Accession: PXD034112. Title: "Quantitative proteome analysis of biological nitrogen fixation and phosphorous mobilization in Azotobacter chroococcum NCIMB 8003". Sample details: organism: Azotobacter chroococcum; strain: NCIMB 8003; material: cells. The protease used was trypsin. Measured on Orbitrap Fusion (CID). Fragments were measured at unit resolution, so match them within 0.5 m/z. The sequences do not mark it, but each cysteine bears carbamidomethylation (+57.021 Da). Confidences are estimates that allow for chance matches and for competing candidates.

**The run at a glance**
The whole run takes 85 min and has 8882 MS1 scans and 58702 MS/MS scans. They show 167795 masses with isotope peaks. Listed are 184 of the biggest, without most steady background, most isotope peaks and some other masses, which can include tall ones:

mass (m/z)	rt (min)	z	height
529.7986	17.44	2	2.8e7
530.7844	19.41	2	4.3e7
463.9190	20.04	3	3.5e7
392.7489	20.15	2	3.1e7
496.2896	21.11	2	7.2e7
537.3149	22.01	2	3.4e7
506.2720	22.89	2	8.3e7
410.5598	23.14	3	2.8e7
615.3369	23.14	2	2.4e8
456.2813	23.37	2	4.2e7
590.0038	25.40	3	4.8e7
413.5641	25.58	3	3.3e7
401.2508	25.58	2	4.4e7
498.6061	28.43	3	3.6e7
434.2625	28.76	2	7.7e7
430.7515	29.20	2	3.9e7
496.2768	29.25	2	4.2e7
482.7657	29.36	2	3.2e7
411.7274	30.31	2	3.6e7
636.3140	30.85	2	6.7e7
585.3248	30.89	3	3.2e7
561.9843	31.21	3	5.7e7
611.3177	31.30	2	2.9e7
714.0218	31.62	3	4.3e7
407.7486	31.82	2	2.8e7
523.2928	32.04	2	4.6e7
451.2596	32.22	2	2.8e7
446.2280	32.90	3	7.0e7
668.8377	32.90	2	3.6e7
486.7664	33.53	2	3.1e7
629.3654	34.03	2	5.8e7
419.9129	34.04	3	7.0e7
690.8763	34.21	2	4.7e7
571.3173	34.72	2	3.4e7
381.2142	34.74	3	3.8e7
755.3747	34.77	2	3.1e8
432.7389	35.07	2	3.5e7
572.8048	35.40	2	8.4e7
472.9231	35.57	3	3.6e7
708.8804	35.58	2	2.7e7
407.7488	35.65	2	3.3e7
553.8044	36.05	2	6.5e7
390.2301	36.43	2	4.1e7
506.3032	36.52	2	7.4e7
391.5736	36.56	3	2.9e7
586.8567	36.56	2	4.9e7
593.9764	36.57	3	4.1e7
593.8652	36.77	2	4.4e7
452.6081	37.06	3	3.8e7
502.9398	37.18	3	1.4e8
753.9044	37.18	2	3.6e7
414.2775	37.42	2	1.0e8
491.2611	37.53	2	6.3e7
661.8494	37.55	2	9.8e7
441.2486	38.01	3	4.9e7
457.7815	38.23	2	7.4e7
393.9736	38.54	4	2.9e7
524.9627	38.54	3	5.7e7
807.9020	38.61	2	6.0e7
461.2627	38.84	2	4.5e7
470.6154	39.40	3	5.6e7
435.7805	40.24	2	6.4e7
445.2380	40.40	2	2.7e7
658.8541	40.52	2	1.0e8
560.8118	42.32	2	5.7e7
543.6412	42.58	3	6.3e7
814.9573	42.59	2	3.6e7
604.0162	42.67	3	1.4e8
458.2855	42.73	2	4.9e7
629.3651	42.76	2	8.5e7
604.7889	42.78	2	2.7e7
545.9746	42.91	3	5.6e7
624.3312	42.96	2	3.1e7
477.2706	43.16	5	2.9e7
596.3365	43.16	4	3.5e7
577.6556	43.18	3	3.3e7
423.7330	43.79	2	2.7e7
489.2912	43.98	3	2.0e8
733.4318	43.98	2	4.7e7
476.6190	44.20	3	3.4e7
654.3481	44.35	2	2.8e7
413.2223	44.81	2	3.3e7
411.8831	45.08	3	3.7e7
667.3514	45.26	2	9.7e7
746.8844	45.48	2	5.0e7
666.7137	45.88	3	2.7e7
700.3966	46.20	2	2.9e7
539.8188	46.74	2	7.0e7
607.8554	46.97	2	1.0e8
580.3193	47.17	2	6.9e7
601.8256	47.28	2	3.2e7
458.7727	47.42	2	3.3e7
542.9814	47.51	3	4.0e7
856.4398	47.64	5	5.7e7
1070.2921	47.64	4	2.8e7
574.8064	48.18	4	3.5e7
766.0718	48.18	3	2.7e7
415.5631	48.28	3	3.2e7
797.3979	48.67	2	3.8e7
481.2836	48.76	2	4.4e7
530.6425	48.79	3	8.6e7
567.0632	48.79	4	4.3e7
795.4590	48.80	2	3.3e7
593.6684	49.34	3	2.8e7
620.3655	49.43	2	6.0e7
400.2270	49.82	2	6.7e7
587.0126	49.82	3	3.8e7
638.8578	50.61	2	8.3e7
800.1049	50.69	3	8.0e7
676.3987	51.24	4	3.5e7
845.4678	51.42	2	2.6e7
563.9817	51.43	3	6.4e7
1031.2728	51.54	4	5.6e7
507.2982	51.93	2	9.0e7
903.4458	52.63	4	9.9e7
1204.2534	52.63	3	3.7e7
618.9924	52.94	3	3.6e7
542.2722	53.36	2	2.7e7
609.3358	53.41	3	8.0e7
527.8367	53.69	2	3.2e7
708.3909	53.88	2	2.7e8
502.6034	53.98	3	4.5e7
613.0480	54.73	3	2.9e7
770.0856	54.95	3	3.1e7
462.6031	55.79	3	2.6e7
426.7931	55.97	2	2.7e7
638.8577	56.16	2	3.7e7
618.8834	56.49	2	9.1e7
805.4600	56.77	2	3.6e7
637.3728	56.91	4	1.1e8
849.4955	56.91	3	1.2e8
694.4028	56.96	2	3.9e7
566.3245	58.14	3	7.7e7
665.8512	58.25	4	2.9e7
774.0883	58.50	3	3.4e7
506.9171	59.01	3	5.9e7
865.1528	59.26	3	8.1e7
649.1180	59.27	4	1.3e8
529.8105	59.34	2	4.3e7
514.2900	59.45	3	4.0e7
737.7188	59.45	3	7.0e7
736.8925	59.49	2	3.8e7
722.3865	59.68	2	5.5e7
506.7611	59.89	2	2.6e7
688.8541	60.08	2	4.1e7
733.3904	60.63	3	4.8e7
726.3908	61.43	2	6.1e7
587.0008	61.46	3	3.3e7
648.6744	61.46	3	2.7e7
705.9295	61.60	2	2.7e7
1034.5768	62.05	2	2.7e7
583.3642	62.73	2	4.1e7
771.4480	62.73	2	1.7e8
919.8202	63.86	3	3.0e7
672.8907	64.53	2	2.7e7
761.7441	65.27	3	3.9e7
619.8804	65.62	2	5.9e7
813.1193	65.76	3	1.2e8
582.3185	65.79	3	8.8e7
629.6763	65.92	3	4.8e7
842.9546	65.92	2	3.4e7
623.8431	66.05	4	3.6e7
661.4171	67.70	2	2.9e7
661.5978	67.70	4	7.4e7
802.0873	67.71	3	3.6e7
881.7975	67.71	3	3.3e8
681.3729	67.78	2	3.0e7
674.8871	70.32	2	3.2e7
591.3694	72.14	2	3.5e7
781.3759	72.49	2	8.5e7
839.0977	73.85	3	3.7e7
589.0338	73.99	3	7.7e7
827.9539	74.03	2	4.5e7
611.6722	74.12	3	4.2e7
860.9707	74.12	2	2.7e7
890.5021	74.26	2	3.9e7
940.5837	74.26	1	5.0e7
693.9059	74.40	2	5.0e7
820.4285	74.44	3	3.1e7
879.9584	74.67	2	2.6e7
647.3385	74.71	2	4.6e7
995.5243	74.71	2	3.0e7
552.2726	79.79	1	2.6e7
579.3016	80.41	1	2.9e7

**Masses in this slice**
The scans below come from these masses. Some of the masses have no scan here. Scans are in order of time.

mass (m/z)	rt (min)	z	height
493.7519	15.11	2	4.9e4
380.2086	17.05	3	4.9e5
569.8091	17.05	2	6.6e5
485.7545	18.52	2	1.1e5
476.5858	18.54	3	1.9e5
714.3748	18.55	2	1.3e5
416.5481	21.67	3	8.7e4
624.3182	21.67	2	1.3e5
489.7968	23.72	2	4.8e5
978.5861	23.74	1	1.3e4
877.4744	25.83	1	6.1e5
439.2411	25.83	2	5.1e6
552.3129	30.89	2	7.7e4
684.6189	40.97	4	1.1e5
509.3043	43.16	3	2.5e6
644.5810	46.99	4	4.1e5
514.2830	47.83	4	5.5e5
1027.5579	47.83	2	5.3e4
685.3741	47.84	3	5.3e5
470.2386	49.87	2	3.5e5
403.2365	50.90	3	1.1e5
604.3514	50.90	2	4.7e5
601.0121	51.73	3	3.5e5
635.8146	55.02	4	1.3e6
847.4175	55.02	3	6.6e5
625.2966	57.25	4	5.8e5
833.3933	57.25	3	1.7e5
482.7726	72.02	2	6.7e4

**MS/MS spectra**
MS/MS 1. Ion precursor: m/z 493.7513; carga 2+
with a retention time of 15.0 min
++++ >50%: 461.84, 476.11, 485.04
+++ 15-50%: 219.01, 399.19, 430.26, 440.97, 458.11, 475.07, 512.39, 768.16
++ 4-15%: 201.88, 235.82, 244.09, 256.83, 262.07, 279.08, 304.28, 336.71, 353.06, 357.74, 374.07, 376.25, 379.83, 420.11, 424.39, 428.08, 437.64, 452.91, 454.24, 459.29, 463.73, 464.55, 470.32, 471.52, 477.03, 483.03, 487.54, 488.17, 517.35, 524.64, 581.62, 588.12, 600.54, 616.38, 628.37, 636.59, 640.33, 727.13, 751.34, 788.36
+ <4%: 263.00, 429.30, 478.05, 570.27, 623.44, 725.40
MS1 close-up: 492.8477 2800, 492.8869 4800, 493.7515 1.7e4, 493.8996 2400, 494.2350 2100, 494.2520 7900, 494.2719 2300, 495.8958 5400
Assigned peaks:
mz,ion
262.07,y(2)
399.19,y(3)
640.33,y(5)
219.01,b(2)
475.07,b(4)
588.12,b(5)
725.40,b(6)
244.09,y(2)-18
751.34,y(6)-17
458.11,b(4)-17
570.27,b(5)-18
485.04,parent-18^2
Proposed sequence: AM[+15.9949]QQLHSR
Estimated probability: 99%
Other candidates: none found

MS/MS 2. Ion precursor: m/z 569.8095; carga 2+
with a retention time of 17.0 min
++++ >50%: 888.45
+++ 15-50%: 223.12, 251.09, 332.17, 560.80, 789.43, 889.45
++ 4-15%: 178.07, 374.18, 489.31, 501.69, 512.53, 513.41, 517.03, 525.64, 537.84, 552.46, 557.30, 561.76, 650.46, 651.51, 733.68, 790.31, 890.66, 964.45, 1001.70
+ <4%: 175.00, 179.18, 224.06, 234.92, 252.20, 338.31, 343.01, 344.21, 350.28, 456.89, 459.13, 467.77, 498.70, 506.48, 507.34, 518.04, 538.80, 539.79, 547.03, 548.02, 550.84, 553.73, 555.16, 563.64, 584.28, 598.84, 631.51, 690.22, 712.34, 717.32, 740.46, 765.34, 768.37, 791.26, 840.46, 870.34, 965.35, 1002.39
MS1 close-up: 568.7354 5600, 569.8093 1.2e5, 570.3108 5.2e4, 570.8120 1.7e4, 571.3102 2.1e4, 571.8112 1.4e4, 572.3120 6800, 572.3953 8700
Assigned peaks:
mz,ion
175.00,y(1)
374.18,y(3)
489.31,y(4)
789.43,y(7)
888.45,y(8)
1001.70,y(9)
251.09,b(2)
350.28,b(3)
650.46,b(6)
765.34,b(7)
964.45,b(9)
332.17,b(3)-18
223.12,a(2)
560.80,parent-18^2
790.31,y(7)+i
889.45,y(8)+i
965.35,b(9)+i
Proposed sequence: HIVGQDDAKR
Estimated probability: 99%
Other candidates: none found

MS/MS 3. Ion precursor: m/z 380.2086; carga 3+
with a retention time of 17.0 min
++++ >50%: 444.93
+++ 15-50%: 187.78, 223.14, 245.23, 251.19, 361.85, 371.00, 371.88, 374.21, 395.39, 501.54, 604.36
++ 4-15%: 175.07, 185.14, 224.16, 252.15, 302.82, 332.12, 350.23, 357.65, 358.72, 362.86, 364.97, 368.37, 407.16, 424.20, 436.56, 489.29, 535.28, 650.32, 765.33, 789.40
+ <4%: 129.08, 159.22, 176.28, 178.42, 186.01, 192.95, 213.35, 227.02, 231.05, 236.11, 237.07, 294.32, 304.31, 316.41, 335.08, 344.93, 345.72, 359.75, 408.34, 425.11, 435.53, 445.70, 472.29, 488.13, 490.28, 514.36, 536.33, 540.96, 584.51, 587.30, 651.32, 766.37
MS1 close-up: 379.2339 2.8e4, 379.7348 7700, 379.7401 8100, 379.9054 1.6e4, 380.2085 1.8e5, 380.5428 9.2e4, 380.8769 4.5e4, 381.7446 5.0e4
Same neutral mass as scan 2, in a different charge state and at about the same time. Recurring here: that scan's b(2), b(3), b(6), b(7), y(1), y(3), y(4) and y(7).
Assigned peaks:
mz,ion
175.07,y(1)
374.21,y(3)
187.78,y(3)^2
489.29,y(4)
604.36,y(5)
302.82,y(5)^2
789.40,y(7)
395.39,y(7)^2
444.93,y(8)^2
501.54,y(9)^2
251.19,b(2)
350.23,b(3)
407.16,b(4)
535.28,b(5)
650.32,b(6)
765.33,b(7)
472.29,y(4)-17
223.14,a(2)
245.23,y(4)^2 or y(6)^3
408.34,b(4)+i
490.28,y(4)+i
536.33,b(5)+i
651.32,b(6)+i
766.37,b(7)+i
Proposed sequence: HIVGQDDAKR
Estimated probability: 99%
Other candidates: none found

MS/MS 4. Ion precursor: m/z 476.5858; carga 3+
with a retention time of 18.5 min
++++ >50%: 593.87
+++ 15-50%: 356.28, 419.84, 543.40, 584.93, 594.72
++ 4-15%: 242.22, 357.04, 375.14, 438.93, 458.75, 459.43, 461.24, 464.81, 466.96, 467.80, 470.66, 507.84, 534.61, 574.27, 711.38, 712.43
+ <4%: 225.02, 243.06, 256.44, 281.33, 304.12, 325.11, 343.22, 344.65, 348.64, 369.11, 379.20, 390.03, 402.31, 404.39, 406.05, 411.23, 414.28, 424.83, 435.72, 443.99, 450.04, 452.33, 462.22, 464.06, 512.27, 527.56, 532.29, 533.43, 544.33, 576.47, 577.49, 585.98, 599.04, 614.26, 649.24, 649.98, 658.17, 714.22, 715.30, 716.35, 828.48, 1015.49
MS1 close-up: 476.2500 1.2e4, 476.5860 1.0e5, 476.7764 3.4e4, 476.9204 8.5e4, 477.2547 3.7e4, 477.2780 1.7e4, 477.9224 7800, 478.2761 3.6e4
Assigned peaks:
mz,ion
304.12,y(2)
375.14,y(3)
512.27,y(4)
828.48,y(7)
507.84,y(9)^2
543.40,y(10)^2
593.87,y(11)^2
242.22,b(2)
343.22,b(3)
414.28,b(4)
715.30,b(7)
458.75,b(9)^2
584.93,y(11)-18^2
716.35,b(7)+i
Proposed sequence: LKTASVDSNHAER
Estimated probability: 99%
Other candidates: none found

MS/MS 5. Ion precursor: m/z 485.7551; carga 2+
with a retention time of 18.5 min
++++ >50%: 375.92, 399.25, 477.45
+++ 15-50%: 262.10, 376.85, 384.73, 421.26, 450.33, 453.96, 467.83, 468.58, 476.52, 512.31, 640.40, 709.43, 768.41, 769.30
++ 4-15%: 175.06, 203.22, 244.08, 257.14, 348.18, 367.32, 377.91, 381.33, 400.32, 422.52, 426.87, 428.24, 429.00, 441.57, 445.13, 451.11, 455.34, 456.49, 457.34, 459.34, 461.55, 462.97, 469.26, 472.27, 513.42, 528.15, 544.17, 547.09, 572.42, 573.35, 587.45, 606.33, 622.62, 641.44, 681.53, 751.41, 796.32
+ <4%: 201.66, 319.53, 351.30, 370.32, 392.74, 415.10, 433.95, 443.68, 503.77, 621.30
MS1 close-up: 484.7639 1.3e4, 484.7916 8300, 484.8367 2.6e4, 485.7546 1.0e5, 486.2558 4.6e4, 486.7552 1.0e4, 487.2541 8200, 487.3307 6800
Relative to scan 1, the neutral mass is about 15.99 Da lighter. Shared peaks include scan 1's y(2), y(3) and y(5). Shifted by that mass: that scan's b(2) to 203.22, b(4) to 459.34, b(5) to 572.42, b(6) to 709.43.
Assigned peaks:
mz,ion
262.10,y(2)
399.25,y(3)
512.31,y(4)
640.40,y(5)
768.41,y(6)
384.73,y(6)^2
450.33,y(7)^2
203.22,b(2)
459.34,b(4)
572.42,b(5)
709.43,b(6)
796.32,b(7)
244.08,y(2)-18
751.41,y(6)-17
175.06,y(1) or a(2)
476.52,parent-18^2
400.32,y(3)+i
513.42,y(4)+i
573.35,b(5)+i
641.44,y(5)+i
769.30,y(6)+i
Proposed sequence: AMQQLHSR
Estimated probability: 99%
Other candidates: none found

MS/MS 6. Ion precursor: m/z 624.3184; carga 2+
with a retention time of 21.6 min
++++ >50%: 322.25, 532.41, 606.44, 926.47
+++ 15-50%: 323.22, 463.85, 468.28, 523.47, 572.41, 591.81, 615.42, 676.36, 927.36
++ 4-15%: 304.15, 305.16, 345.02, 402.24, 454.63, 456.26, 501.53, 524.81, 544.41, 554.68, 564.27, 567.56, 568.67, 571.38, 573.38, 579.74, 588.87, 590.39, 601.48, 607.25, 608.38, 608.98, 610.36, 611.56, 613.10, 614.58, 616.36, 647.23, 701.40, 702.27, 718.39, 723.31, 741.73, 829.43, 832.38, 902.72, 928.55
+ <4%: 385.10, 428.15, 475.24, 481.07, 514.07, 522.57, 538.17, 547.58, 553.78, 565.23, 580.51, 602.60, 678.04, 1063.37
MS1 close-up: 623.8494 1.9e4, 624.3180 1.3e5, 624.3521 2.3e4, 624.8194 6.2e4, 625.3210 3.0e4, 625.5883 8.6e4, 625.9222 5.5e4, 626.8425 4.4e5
Assigned peaks:
mz,ion
475.24,y(4)
572.41,y(5)
701.40,y(6)
829.43,y(7)
926.47,y(8)
463.85,y(8)^2
532.41,y(9)^2
322.25,b(3)
676.36,b(6)
304.15,b(3)-18
615.42,parent-18^2
573.38,y(5)+i
927.36,y(8)+i
Proposed sequence: LAHPQEPRDNA
Estimated probability: 99%
Other candidates: none found

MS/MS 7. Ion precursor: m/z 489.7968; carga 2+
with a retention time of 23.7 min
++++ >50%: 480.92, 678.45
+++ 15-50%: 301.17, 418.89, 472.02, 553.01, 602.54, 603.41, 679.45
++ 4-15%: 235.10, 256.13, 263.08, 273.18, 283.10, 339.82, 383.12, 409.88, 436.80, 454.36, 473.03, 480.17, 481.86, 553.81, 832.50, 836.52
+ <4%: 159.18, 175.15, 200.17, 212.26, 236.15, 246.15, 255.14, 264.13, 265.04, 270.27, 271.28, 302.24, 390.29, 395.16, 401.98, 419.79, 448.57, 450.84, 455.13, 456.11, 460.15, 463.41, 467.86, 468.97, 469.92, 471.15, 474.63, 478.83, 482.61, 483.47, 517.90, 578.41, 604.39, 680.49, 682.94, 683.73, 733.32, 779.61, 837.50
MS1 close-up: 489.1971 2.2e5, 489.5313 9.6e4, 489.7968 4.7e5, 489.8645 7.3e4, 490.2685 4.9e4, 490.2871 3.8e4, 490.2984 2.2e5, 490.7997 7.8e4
Assigned peaks:
mz,ion
246.15,y(2)
383.12,y(3)
678.45,y(6)
339.82,y(6)^2
390.29,y(7)^2
836.52,y(8)
418.89,y(8)^2
454.36,y(9)^2
200.17,b(3)
301.17,b(4)
733.32,b(8)
832.50,b(9)
409.88,y(8)-18^2
283.10,b(4)-18
578.41,b(7)-18
273.18,a(4)
480.92,parent-18^2
679.45,y(6)+i
837.50,y(8)+i
Proposed sequence: AAGTPVVHVK
Estimated probability: 99%
Other candidates: none found

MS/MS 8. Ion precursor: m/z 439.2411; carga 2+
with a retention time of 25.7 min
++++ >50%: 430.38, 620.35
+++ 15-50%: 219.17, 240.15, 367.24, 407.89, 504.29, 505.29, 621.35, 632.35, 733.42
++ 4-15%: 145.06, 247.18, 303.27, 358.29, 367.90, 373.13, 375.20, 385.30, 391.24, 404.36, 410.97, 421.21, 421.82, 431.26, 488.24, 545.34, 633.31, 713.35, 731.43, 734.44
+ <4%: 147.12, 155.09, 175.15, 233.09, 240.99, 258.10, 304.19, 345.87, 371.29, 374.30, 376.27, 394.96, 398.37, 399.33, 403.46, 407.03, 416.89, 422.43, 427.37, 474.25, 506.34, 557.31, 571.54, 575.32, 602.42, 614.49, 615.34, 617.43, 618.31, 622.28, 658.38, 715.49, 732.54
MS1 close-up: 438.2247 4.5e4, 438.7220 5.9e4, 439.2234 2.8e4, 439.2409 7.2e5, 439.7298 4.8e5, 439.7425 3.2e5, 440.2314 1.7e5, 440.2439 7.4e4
Assigned peaks:
mz,ion
147.12,y(1)
303.27,y(3)
404.36,y(4)
505.29,y(5)
620.35,y(6)
733.42,y(7)
367.24,y(7)^2
145.06,b(2)
258.10,b(3)
373.13,b(4)
474.25,b(5)
575.32,b(6)
632.35,b(7)
731.43,b(8)
488.24,y(5)-17
602.42,y(6)-18
240.15,b(3)-18
557.31,b(6)-18
713.35,b(8)-18
430.38,parent-18^2
374.30,b(4)+i
506.34,y(5)+i
621.35,y(6)+i
633.31,b(7)+i
732.54,b(8)+i
734.44,y(7)+i
Proposed sequence: GSLDTTGVK
Estimated probability: 99%
Other candidates: none found

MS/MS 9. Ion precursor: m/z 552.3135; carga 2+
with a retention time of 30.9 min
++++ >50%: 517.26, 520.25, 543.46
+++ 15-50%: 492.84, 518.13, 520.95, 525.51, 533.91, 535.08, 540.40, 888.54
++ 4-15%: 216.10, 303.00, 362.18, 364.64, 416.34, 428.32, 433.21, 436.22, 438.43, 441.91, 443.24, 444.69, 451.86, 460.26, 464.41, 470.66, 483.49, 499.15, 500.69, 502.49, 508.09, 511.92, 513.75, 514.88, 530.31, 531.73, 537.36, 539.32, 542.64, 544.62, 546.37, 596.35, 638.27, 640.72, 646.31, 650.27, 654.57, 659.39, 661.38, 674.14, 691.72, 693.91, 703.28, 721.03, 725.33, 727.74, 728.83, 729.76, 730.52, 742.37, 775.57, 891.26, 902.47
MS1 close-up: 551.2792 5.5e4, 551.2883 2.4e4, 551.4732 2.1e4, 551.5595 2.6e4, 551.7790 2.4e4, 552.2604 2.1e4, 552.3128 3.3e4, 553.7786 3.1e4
Assigned peaks:
mz,ion
362.18,y(3)
433.21,y(4)
546.37,y(5)
659.39,y(6)
730.52,y(7)
888.54,y(9)
216.10,b(2)
303.00,b(3)
742.37,b(8)
416.34,y(4)-17
540.40,b(6)-18
725.33,b(8)-17
543.46,parent-18^2
Proposed sequence: TNSAAILASQK
Estimated probability: 90%
Other candidates: none found

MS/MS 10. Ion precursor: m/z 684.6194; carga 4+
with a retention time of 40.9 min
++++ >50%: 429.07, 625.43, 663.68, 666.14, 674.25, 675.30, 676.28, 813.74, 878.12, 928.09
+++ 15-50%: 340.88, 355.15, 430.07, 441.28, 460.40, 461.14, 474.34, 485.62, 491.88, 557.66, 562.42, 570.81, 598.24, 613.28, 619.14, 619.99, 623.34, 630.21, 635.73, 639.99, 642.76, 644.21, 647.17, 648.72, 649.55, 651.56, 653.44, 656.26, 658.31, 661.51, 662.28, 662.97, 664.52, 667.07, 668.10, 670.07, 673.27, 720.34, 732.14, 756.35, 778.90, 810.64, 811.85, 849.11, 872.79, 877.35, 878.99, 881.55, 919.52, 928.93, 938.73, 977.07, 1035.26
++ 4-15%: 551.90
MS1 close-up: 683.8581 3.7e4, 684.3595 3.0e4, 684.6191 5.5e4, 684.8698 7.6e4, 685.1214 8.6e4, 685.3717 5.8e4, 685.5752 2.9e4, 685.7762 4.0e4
Assigned peaks:
mz,ion
551.90,y(11)^2
663.68,y(13)^2
720.34,y(14)^2
756.35,y(15)^2
813.74,y(16)^2
849.11,y(17)^2
877.35,y(18)^2
928.09,y(19)^2
619.14,y(19)^3
625.43,b(5)
810.64,b(7)
441.28,b(8)^2
491.88,b(9)^2
648.72,b(13)^2
881.55,b(8) or b(18)^2
Proposed sequence: RLIEIANATGADAISHGATGKGNDQVR
Estimated probability: 90%
Other candidates: none found

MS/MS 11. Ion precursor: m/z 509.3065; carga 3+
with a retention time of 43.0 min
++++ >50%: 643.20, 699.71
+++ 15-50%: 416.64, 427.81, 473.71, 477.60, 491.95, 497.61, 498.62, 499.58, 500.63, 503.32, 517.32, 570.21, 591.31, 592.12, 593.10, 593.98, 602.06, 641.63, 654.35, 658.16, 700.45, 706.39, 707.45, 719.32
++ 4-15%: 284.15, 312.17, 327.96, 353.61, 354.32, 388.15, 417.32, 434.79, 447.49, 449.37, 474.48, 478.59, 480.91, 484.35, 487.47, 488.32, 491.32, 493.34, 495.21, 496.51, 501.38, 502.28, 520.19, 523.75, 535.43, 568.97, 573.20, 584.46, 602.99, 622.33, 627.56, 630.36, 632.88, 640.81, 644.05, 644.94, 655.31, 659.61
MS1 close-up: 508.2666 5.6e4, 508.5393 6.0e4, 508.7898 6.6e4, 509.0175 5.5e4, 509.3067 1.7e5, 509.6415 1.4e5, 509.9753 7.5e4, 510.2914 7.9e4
Assigned peaks:
mz,ion
388.15,y(4)
517.32,y(5)
654.35,y(6)
434.79,y(8)^2
484.35,y(9)^2
593.10,y(11)^2
643.20,y(12)^2
699.71,y(13)^2
Proposed sequence: KLVFAVTIHEAAAR
Estimated probability: 99%
Other candidates: none found

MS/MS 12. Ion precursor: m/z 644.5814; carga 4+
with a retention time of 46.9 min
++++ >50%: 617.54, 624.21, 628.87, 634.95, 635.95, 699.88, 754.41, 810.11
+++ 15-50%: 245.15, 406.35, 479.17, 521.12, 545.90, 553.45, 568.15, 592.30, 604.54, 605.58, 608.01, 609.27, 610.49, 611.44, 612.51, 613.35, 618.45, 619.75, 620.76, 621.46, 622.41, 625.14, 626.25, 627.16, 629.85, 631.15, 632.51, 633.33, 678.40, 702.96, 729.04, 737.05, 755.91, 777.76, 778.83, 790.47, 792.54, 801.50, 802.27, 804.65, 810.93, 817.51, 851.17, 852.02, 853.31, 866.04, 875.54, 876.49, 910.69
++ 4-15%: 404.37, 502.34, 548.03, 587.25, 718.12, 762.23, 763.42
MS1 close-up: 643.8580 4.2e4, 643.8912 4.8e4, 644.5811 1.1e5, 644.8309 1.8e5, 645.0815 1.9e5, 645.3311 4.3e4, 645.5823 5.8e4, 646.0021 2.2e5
Assigned peaks:
mz,ion
406.35,y(3)
521.12,y(4)
592.30,y(5)
404.37,y(7)^2
604.54,y(11)^2
737.05,y(13)^2
801.50,y(14)^2
851.17,y(15)^2
699.88,y(18)^3
754.41,y(19)^3
810.11,y(21)^3
245.15,b(2)
479.17,b(4)
762.23,b(6)
875.54,b(7)
Proposed sequence: M[+15.9949]PAYPWLVEHKLTGENTADKMK
Estimated probability: 99%
Other candidates: none found

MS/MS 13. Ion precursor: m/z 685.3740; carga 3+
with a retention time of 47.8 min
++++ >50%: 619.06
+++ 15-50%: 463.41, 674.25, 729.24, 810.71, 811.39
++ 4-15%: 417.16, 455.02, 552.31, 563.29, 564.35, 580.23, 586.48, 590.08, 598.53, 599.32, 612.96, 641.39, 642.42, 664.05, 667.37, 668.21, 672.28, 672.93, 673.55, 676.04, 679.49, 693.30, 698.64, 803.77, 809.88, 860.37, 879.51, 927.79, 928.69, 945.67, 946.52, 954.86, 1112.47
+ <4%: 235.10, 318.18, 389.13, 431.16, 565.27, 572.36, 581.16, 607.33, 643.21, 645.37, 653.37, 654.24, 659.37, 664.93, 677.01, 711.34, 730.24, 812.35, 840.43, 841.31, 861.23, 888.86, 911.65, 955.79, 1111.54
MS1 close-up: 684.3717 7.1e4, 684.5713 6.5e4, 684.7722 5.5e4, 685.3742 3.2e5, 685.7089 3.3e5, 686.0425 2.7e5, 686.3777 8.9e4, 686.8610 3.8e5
Assigned peaks:
mz,ion
318.18,y(3)
431.16,y(4)
641.39,y(6)
463.41,y(8)^2
563.29,y(10)^2
672.28,y(12)^2
729.24,y(13)^2
810.71,y(14)^2
927.79,y(16)^2
619.06,y(16)^3
711.34,b(6)
417.16,b(4)-18
580.23,b(5)-18
693.30,b(6)-18
840.43,b(7)-18
803.77,b(14)-18^2 or b(14)-17^2
860.37,b(15)-18^2 or b(15)-17^2
581.16,b(5)-18+i
Proposed sequence: EAPHYIFAAEQRPLIGNK
Estimated probability: 99%
Other candidates: none found

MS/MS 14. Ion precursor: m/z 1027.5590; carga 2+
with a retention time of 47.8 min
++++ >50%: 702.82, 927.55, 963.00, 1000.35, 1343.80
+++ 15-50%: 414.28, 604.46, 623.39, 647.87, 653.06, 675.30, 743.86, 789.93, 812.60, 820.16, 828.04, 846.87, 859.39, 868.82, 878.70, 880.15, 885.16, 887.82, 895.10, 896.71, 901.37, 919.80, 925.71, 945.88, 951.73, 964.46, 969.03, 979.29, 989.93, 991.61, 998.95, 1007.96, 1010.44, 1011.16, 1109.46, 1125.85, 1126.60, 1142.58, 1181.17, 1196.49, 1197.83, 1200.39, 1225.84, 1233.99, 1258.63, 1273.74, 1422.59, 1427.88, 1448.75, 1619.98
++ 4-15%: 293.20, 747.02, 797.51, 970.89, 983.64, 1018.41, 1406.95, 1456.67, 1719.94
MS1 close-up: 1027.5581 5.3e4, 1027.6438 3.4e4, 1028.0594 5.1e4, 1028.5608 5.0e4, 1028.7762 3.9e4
Assigned peaks:
mz,ion
797.51,y(7)
925.71,y(8)
1125.85,y(10)
1196.49,y(11)
1343.80,y(12)
1456.67,y(13)
1619.98,y(14)
927.55,y(16)^2
963.00,y(17)^2
1000.35,b(9)
812.60,b(14)^2
414.28,y(4)-17
623.39,y(6)-18
1719.94,b(15)-17
1018.41,parent-18^2
Proposed sequence: EAPHYIFAAEQRPLIGNK
Estimated probability: 99%
Other candidates: none found

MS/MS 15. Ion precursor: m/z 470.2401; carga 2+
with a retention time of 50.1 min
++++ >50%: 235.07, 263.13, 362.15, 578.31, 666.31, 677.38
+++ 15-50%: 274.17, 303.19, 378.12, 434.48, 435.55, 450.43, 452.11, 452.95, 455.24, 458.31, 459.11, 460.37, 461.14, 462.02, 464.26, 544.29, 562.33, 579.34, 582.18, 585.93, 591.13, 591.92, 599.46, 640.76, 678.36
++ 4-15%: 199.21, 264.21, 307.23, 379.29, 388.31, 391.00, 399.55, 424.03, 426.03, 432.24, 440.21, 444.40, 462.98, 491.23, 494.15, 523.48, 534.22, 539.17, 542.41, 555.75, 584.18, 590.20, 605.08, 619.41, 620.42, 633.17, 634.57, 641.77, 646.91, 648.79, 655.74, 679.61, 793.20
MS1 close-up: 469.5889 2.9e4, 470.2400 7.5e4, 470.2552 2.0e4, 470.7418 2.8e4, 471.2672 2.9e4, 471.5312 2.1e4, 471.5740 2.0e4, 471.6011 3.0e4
Assigned peaks:
mz,ion
307.23,y(2)
378.12,y(3)
491.23,y(4)
578.31,y(5)
677.38,y(6)
263.13,b(2)
362.15,b(3)
562.33,b(5)
544.29,b(5)-18
235.07,a(2)
461.14,parent-18^2
379.29,y(3)+i
579.34,y(5)+i
678.36,y(6)+i
Proposed sequence: DFVSLACK
Estimated probability: 90%
Other candidates: none found

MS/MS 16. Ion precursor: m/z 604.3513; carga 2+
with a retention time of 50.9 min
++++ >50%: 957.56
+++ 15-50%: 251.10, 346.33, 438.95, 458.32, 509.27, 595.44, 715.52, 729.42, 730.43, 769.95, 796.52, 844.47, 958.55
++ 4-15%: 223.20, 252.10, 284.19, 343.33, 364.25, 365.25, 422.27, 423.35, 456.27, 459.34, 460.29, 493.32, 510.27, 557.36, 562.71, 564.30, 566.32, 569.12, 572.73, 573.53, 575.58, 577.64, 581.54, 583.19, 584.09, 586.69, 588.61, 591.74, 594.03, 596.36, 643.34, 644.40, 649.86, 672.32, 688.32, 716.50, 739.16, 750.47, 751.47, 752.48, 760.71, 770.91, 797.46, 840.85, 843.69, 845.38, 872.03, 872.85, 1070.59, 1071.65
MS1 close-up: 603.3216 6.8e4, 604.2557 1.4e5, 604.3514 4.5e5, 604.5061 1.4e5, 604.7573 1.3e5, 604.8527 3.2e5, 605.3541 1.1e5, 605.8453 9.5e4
Assigned peaks:
mz,ion
458.32,y(4)
644.40,y(6)
715.52,y(7)
844.47,y(8)
957.56,y(9)
1070.59,y(10)
251.10,b(2)
364.25,b(3)
493.32,b(4)
564.30,b(5)
750.47,b(7)
346.33,b(3)-18
223.20,a(2)
595.44,parent-18^2
459.34,y(4)+i
716.50,y(7)+i
751.47,b(7)+i
845.38,y(8)+i
958.55,y(9)+i
1071.65,y(10)+i
Proposed sequence: HLLEAADGILR
Estimated probability: 99%
Other candidates: none found

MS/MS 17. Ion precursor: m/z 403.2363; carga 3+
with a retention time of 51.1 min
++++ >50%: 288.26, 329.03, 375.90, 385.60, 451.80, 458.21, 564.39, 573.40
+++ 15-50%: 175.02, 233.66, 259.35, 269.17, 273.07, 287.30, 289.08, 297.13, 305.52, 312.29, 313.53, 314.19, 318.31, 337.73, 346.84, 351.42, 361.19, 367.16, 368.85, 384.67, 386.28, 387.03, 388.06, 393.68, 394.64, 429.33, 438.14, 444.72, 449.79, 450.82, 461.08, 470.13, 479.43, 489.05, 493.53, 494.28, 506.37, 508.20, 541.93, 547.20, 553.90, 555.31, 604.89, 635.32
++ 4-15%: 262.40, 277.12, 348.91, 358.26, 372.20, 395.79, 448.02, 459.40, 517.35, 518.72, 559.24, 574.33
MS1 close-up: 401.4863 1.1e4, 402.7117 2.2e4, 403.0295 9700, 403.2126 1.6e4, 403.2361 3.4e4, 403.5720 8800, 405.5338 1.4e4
Same neutral mass as scan 16, at another charge and at about the same time. Recurring here: that scan's b(4), b(5) and y(4).
Assigned peaks:
mz,ion
175.02,y(1)
288.26,y(2)
458.21,y(4)
573.40,y(5)
287.30,y(5)^2
358.26,y(7)^2
479.43,y(9)^2
493.53,b(4)
564.39,b(5)
635.32,b(6)
318.31,b(6)^2
375.90,b(7)^2
461.08,b(9)^2
517.35,b(10)^2
459.40,y(4)+i
574.33,y(5)+i
Proposed sequence: HLLEAADGILR
Estimated probability: 95%
Other candidates: none found

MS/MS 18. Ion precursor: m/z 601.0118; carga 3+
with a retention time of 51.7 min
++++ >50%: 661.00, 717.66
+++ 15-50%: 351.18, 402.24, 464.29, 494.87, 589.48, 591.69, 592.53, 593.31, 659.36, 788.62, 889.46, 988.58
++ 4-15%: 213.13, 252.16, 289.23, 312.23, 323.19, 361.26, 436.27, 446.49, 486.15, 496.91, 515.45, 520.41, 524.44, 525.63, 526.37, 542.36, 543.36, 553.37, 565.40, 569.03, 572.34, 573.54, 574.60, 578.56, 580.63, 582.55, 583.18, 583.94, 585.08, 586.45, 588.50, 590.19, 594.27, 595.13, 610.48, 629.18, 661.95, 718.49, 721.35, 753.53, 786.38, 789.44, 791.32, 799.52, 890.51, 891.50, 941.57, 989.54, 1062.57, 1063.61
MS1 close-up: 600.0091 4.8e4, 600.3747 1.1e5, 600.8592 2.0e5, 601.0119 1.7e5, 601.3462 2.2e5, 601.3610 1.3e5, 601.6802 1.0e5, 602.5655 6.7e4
Assigned peaks:
mz,ion
593.31,y(5)
721.35,y(6)
361.26,y(6)^2
446.49,y(8)^2
496.91,y(9)^2
553.37,y(10)^2
610.48,y(11)^2
661.00,y(12)^2
717.66,y(13)^2
788.62,y(15)^2
351.18,b(4)-17
464.29,b(5)-17
1062.57,b(11)-18
595.13,parent-18^3
594.27,y(5)+i
Proposed sequence: QPAALTNLTGIKPTYGR
Estimated probability: 70%
Other candidates: QPAALTNLTGLKPTYGR (confidence 25%)
Mass alone cannot separate the I and L versions.

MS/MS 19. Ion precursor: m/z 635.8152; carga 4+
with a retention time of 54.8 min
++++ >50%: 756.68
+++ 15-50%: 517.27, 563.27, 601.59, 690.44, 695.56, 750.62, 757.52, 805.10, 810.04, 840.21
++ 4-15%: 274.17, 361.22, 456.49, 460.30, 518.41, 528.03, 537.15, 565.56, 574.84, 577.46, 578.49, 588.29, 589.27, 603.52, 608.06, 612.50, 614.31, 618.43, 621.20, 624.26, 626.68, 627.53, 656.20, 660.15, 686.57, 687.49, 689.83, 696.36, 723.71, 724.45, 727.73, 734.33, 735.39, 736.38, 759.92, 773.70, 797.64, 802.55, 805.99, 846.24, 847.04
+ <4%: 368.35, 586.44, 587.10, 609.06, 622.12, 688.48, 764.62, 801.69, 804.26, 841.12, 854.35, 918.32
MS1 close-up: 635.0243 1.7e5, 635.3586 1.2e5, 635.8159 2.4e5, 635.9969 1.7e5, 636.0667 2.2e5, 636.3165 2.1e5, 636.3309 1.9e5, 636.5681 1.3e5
Assigned peaks:
mz,ion
840.21,y(8)
577.46,y(11)^2
756.68,y(14)^2
805.10,y(15)^2
537.15,y(15)^3
656.20,y(18)^3
689.83,y(19)^3
841.12,y(8)+i
Proposed sequence: LCSLTMLLPHGYEGQGPEHSSAR
Estimated probability: 99%
Other candidates: none found

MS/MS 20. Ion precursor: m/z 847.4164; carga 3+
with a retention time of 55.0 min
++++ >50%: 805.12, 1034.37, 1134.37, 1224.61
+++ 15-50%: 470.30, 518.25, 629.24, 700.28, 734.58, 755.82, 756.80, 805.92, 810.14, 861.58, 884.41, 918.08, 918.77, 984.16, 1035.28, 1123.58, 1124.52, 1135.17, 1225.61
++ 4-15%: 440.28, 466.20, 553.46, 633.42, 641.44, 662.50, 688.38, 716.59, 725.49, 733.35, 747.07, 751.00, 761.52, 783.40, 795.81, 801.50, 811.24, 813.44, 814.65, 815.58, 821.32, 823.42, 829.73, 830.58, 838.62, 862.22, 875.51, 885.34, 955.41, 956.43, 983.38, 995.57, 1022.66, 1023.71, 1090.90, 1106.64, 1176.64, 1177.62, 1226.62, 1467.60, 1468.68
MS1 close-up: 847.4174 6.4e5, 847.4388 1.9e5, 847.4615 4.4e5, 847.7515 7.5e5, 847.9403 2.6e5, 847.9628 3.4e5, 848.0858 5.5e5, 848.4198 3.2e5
Assigned peaks:
mz,ion
783.40,y(7)
805.12,y(15)^2
861.58,y(16)^2
918.08,y(17)^2
1034.37,y(19)^2
1090.90,y(20)^2
1134.37,y(21)^2
823.42,y(8)-17
801.50,b(7)-18
983.38,y(18)^2 or b(18)-18^2
Proposed sequence: LCSLTMLLPHGYEGQGPEHSSAR
Estimated probability: 90%
Other candidates: none found

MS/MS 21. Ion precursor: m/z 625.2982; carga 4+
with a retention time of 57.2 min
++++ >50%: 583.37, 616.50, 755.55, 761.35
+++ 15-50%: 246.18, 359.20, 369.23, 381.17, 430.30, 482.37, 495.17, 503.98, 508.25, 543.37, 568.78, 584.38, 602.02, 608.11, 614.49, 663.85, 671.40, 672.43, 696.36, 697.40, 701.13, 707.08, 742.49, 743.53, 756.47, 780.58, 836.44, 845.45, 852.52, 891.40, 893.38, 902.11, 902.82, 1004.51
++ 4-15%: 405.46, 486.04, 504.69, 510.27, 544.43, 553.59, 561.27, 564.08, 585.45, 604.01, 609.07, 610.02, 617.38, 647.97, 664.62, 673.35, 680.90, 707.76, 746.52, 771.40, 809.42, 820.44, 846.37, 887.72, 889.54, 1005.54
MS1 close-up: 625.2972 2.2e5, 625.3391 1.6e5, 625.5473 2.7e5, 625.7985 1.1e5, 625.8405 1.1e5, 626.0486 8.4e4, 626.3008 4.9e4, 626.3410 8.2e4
Assigned peaks:
mz,ion
369.23,y(3)
482.37,y(4)
583.37,y(5)
809.42,y(7)
405.46,y(7)^2
707.08,y(13)^2
755.55,y(14)^2
568.78,y(16)^3
602.02,y(17)^3
663.85,y(18)^3
761.35,y(20)^3
381.17,b(3)
510.27,b(4)
845.45,b(15)^2
696.36,y(6) or b(5)
852.52,y(16)^2 or b(7)
902.11,y(17)^2 or b(16)^2
584.38,y(5)+i
Proposed sequence: CGYEWVGHPGMDNGELLTLHGR
Estimated probability: 99%
Other candidates: none found

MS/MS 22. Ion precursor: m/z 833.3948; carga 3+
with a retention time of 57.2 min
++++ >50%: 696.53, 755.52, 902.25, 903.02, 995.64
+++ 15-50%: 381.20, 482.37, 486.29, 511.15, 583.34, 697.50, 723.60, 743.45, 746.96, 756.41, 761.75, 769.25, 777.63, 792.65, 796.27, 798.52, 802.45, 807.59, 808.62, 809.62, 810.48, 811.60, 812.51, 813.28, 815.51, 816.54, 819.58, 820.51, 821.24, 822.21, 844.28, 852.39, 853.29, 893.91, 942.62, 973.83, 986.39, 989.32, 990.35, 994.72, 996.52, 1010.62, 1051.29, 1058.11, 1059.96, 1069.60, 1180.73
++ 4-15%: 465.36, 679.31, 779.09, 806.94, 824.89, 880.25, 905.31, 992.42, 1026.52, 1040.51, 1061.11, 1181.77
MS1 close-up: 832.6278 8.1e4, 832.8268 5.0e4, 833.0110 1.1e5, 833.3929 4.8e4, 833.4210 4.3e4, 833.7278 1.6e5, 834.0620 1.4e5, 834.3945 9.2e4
The same neutral mass as scan 21, at another charge and at about the same time. Recurring here: scan 21's b(3), y(4), y(5), y(7) and y(14)^2.
Assigned peaks:
mz,ion
482.37,y(4)
583.34,y(5)
696.53,y(6)
809.62,y(7)
995.64,y(9)
755.52,y(14)^2
1059.96,y(19)^2
381.20,b(3)
852.39,b(7)
465.36,y(4)-17
743.45,b(13)-18^2
902.25,y(17)^2 or b(16)^2
697.50,y(6)+i
996.52,y(9)+i
Proposed sequence: CGYEWVGHPGMDNGELLTLHGR
Estimated probability: 90%
Other candidates: none found

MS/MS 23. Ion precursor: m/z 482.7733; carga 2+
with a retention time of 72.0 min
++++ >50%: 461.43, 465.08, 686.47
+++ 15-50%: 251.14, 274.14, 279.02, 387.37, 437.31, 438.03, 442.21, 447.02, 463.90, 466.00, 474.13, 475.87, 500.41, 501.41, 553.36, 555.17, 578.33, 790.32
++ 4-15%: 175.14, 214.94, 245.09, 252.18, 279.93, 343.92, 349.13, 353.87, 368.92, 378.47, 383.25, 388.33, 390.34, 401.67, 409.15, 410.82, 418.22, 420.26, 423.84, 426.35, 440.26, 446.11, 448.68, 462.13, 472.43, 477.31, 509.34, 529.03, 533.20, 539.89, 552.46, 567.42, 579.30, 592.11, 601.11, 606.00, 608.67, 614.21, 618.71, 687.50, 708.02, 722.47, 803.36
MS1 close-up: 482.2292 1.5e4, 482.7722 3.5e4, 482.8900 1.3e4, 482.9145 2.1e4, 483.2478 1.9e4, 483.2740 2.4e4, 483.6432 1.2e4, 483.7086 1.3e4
Assigned peaks:
mz,ion
175.14,y(1)
274.14,y(2)
387.37,y(3)
500.41,y(4)
686.47,y(5)
343.92,y(5)^2
279.02,b(2)
465.08,b(3)
578.33,b(4)
790.32,b(6)
447.02,b(3)-18
251.14,a(2)
437.31,a(3)
388.33,y(3)+i
466.00,b(3)+i
501.41,y(4)+i
579.30,b(4)+i
687.50,y(5)+i
Proposed sequence: DYWLLVR
Estimated probability: 80%
Other candidates: other (confidence 20%)

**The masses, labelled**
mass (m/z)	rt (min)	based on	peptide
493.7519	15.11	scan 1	AM[+15.9949]QQLHSR
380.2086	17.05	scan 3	HIVGQDDAKR
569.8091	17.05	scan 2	HIVGQDDAKR
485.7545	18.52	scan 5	AMQQLHSR
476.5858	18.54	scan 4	LKTASVDSNHAER
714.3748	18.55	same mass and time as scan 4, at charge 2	LKTASVDSNHAER
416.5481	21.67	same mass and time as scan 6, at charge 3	LAHPQEPRDNA
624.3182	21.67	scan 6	LAHPQEPRDNA
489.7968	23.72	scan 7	AAGTPVVHVK
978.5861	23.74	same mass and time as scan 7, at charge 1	AAGTPVVHVK
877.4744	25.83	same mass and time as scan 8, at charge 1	GSLDTTGVK
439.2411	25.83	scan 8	GSLDTTGVK
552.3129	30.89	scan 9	TNSAAILASQK
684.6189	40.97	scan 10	RLIEIANATGADAISHGATGKGNDQVR
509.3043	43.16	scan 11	KLVFAVTIHEAAAR
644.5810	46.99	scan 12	M[+15.9949]PAYPWLVEHKLTGENTADKMK
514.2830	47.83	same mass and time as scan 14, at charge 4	EAPHYIFAAEQRPLIGNK
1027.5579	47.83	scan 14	EAPHYIFAAEQRPLIGNK
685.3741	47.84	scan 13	EAPHYIFAAEQRPLIGNK
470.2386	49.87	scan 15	DFVSLACK
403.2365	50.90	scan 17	HLLEAADGILR
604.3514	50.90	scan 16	HLLEAADGILR
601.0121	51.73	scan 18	QPAALTNLTGIKPTYGR (I or L uncertain)
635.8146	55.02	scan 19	LCSLTMLLPHGYEGQGPEHSSAR
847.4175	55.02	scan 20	LCSLTMLLPHGYEGQGPEHSSAR
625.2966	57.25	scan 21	CGYEWVGHPGMDNGELLTLHGR
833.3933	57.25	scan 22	CGYEWVGHPGMDNGELLTLHGR
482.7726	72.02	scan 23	DYWLLVR (uncertain)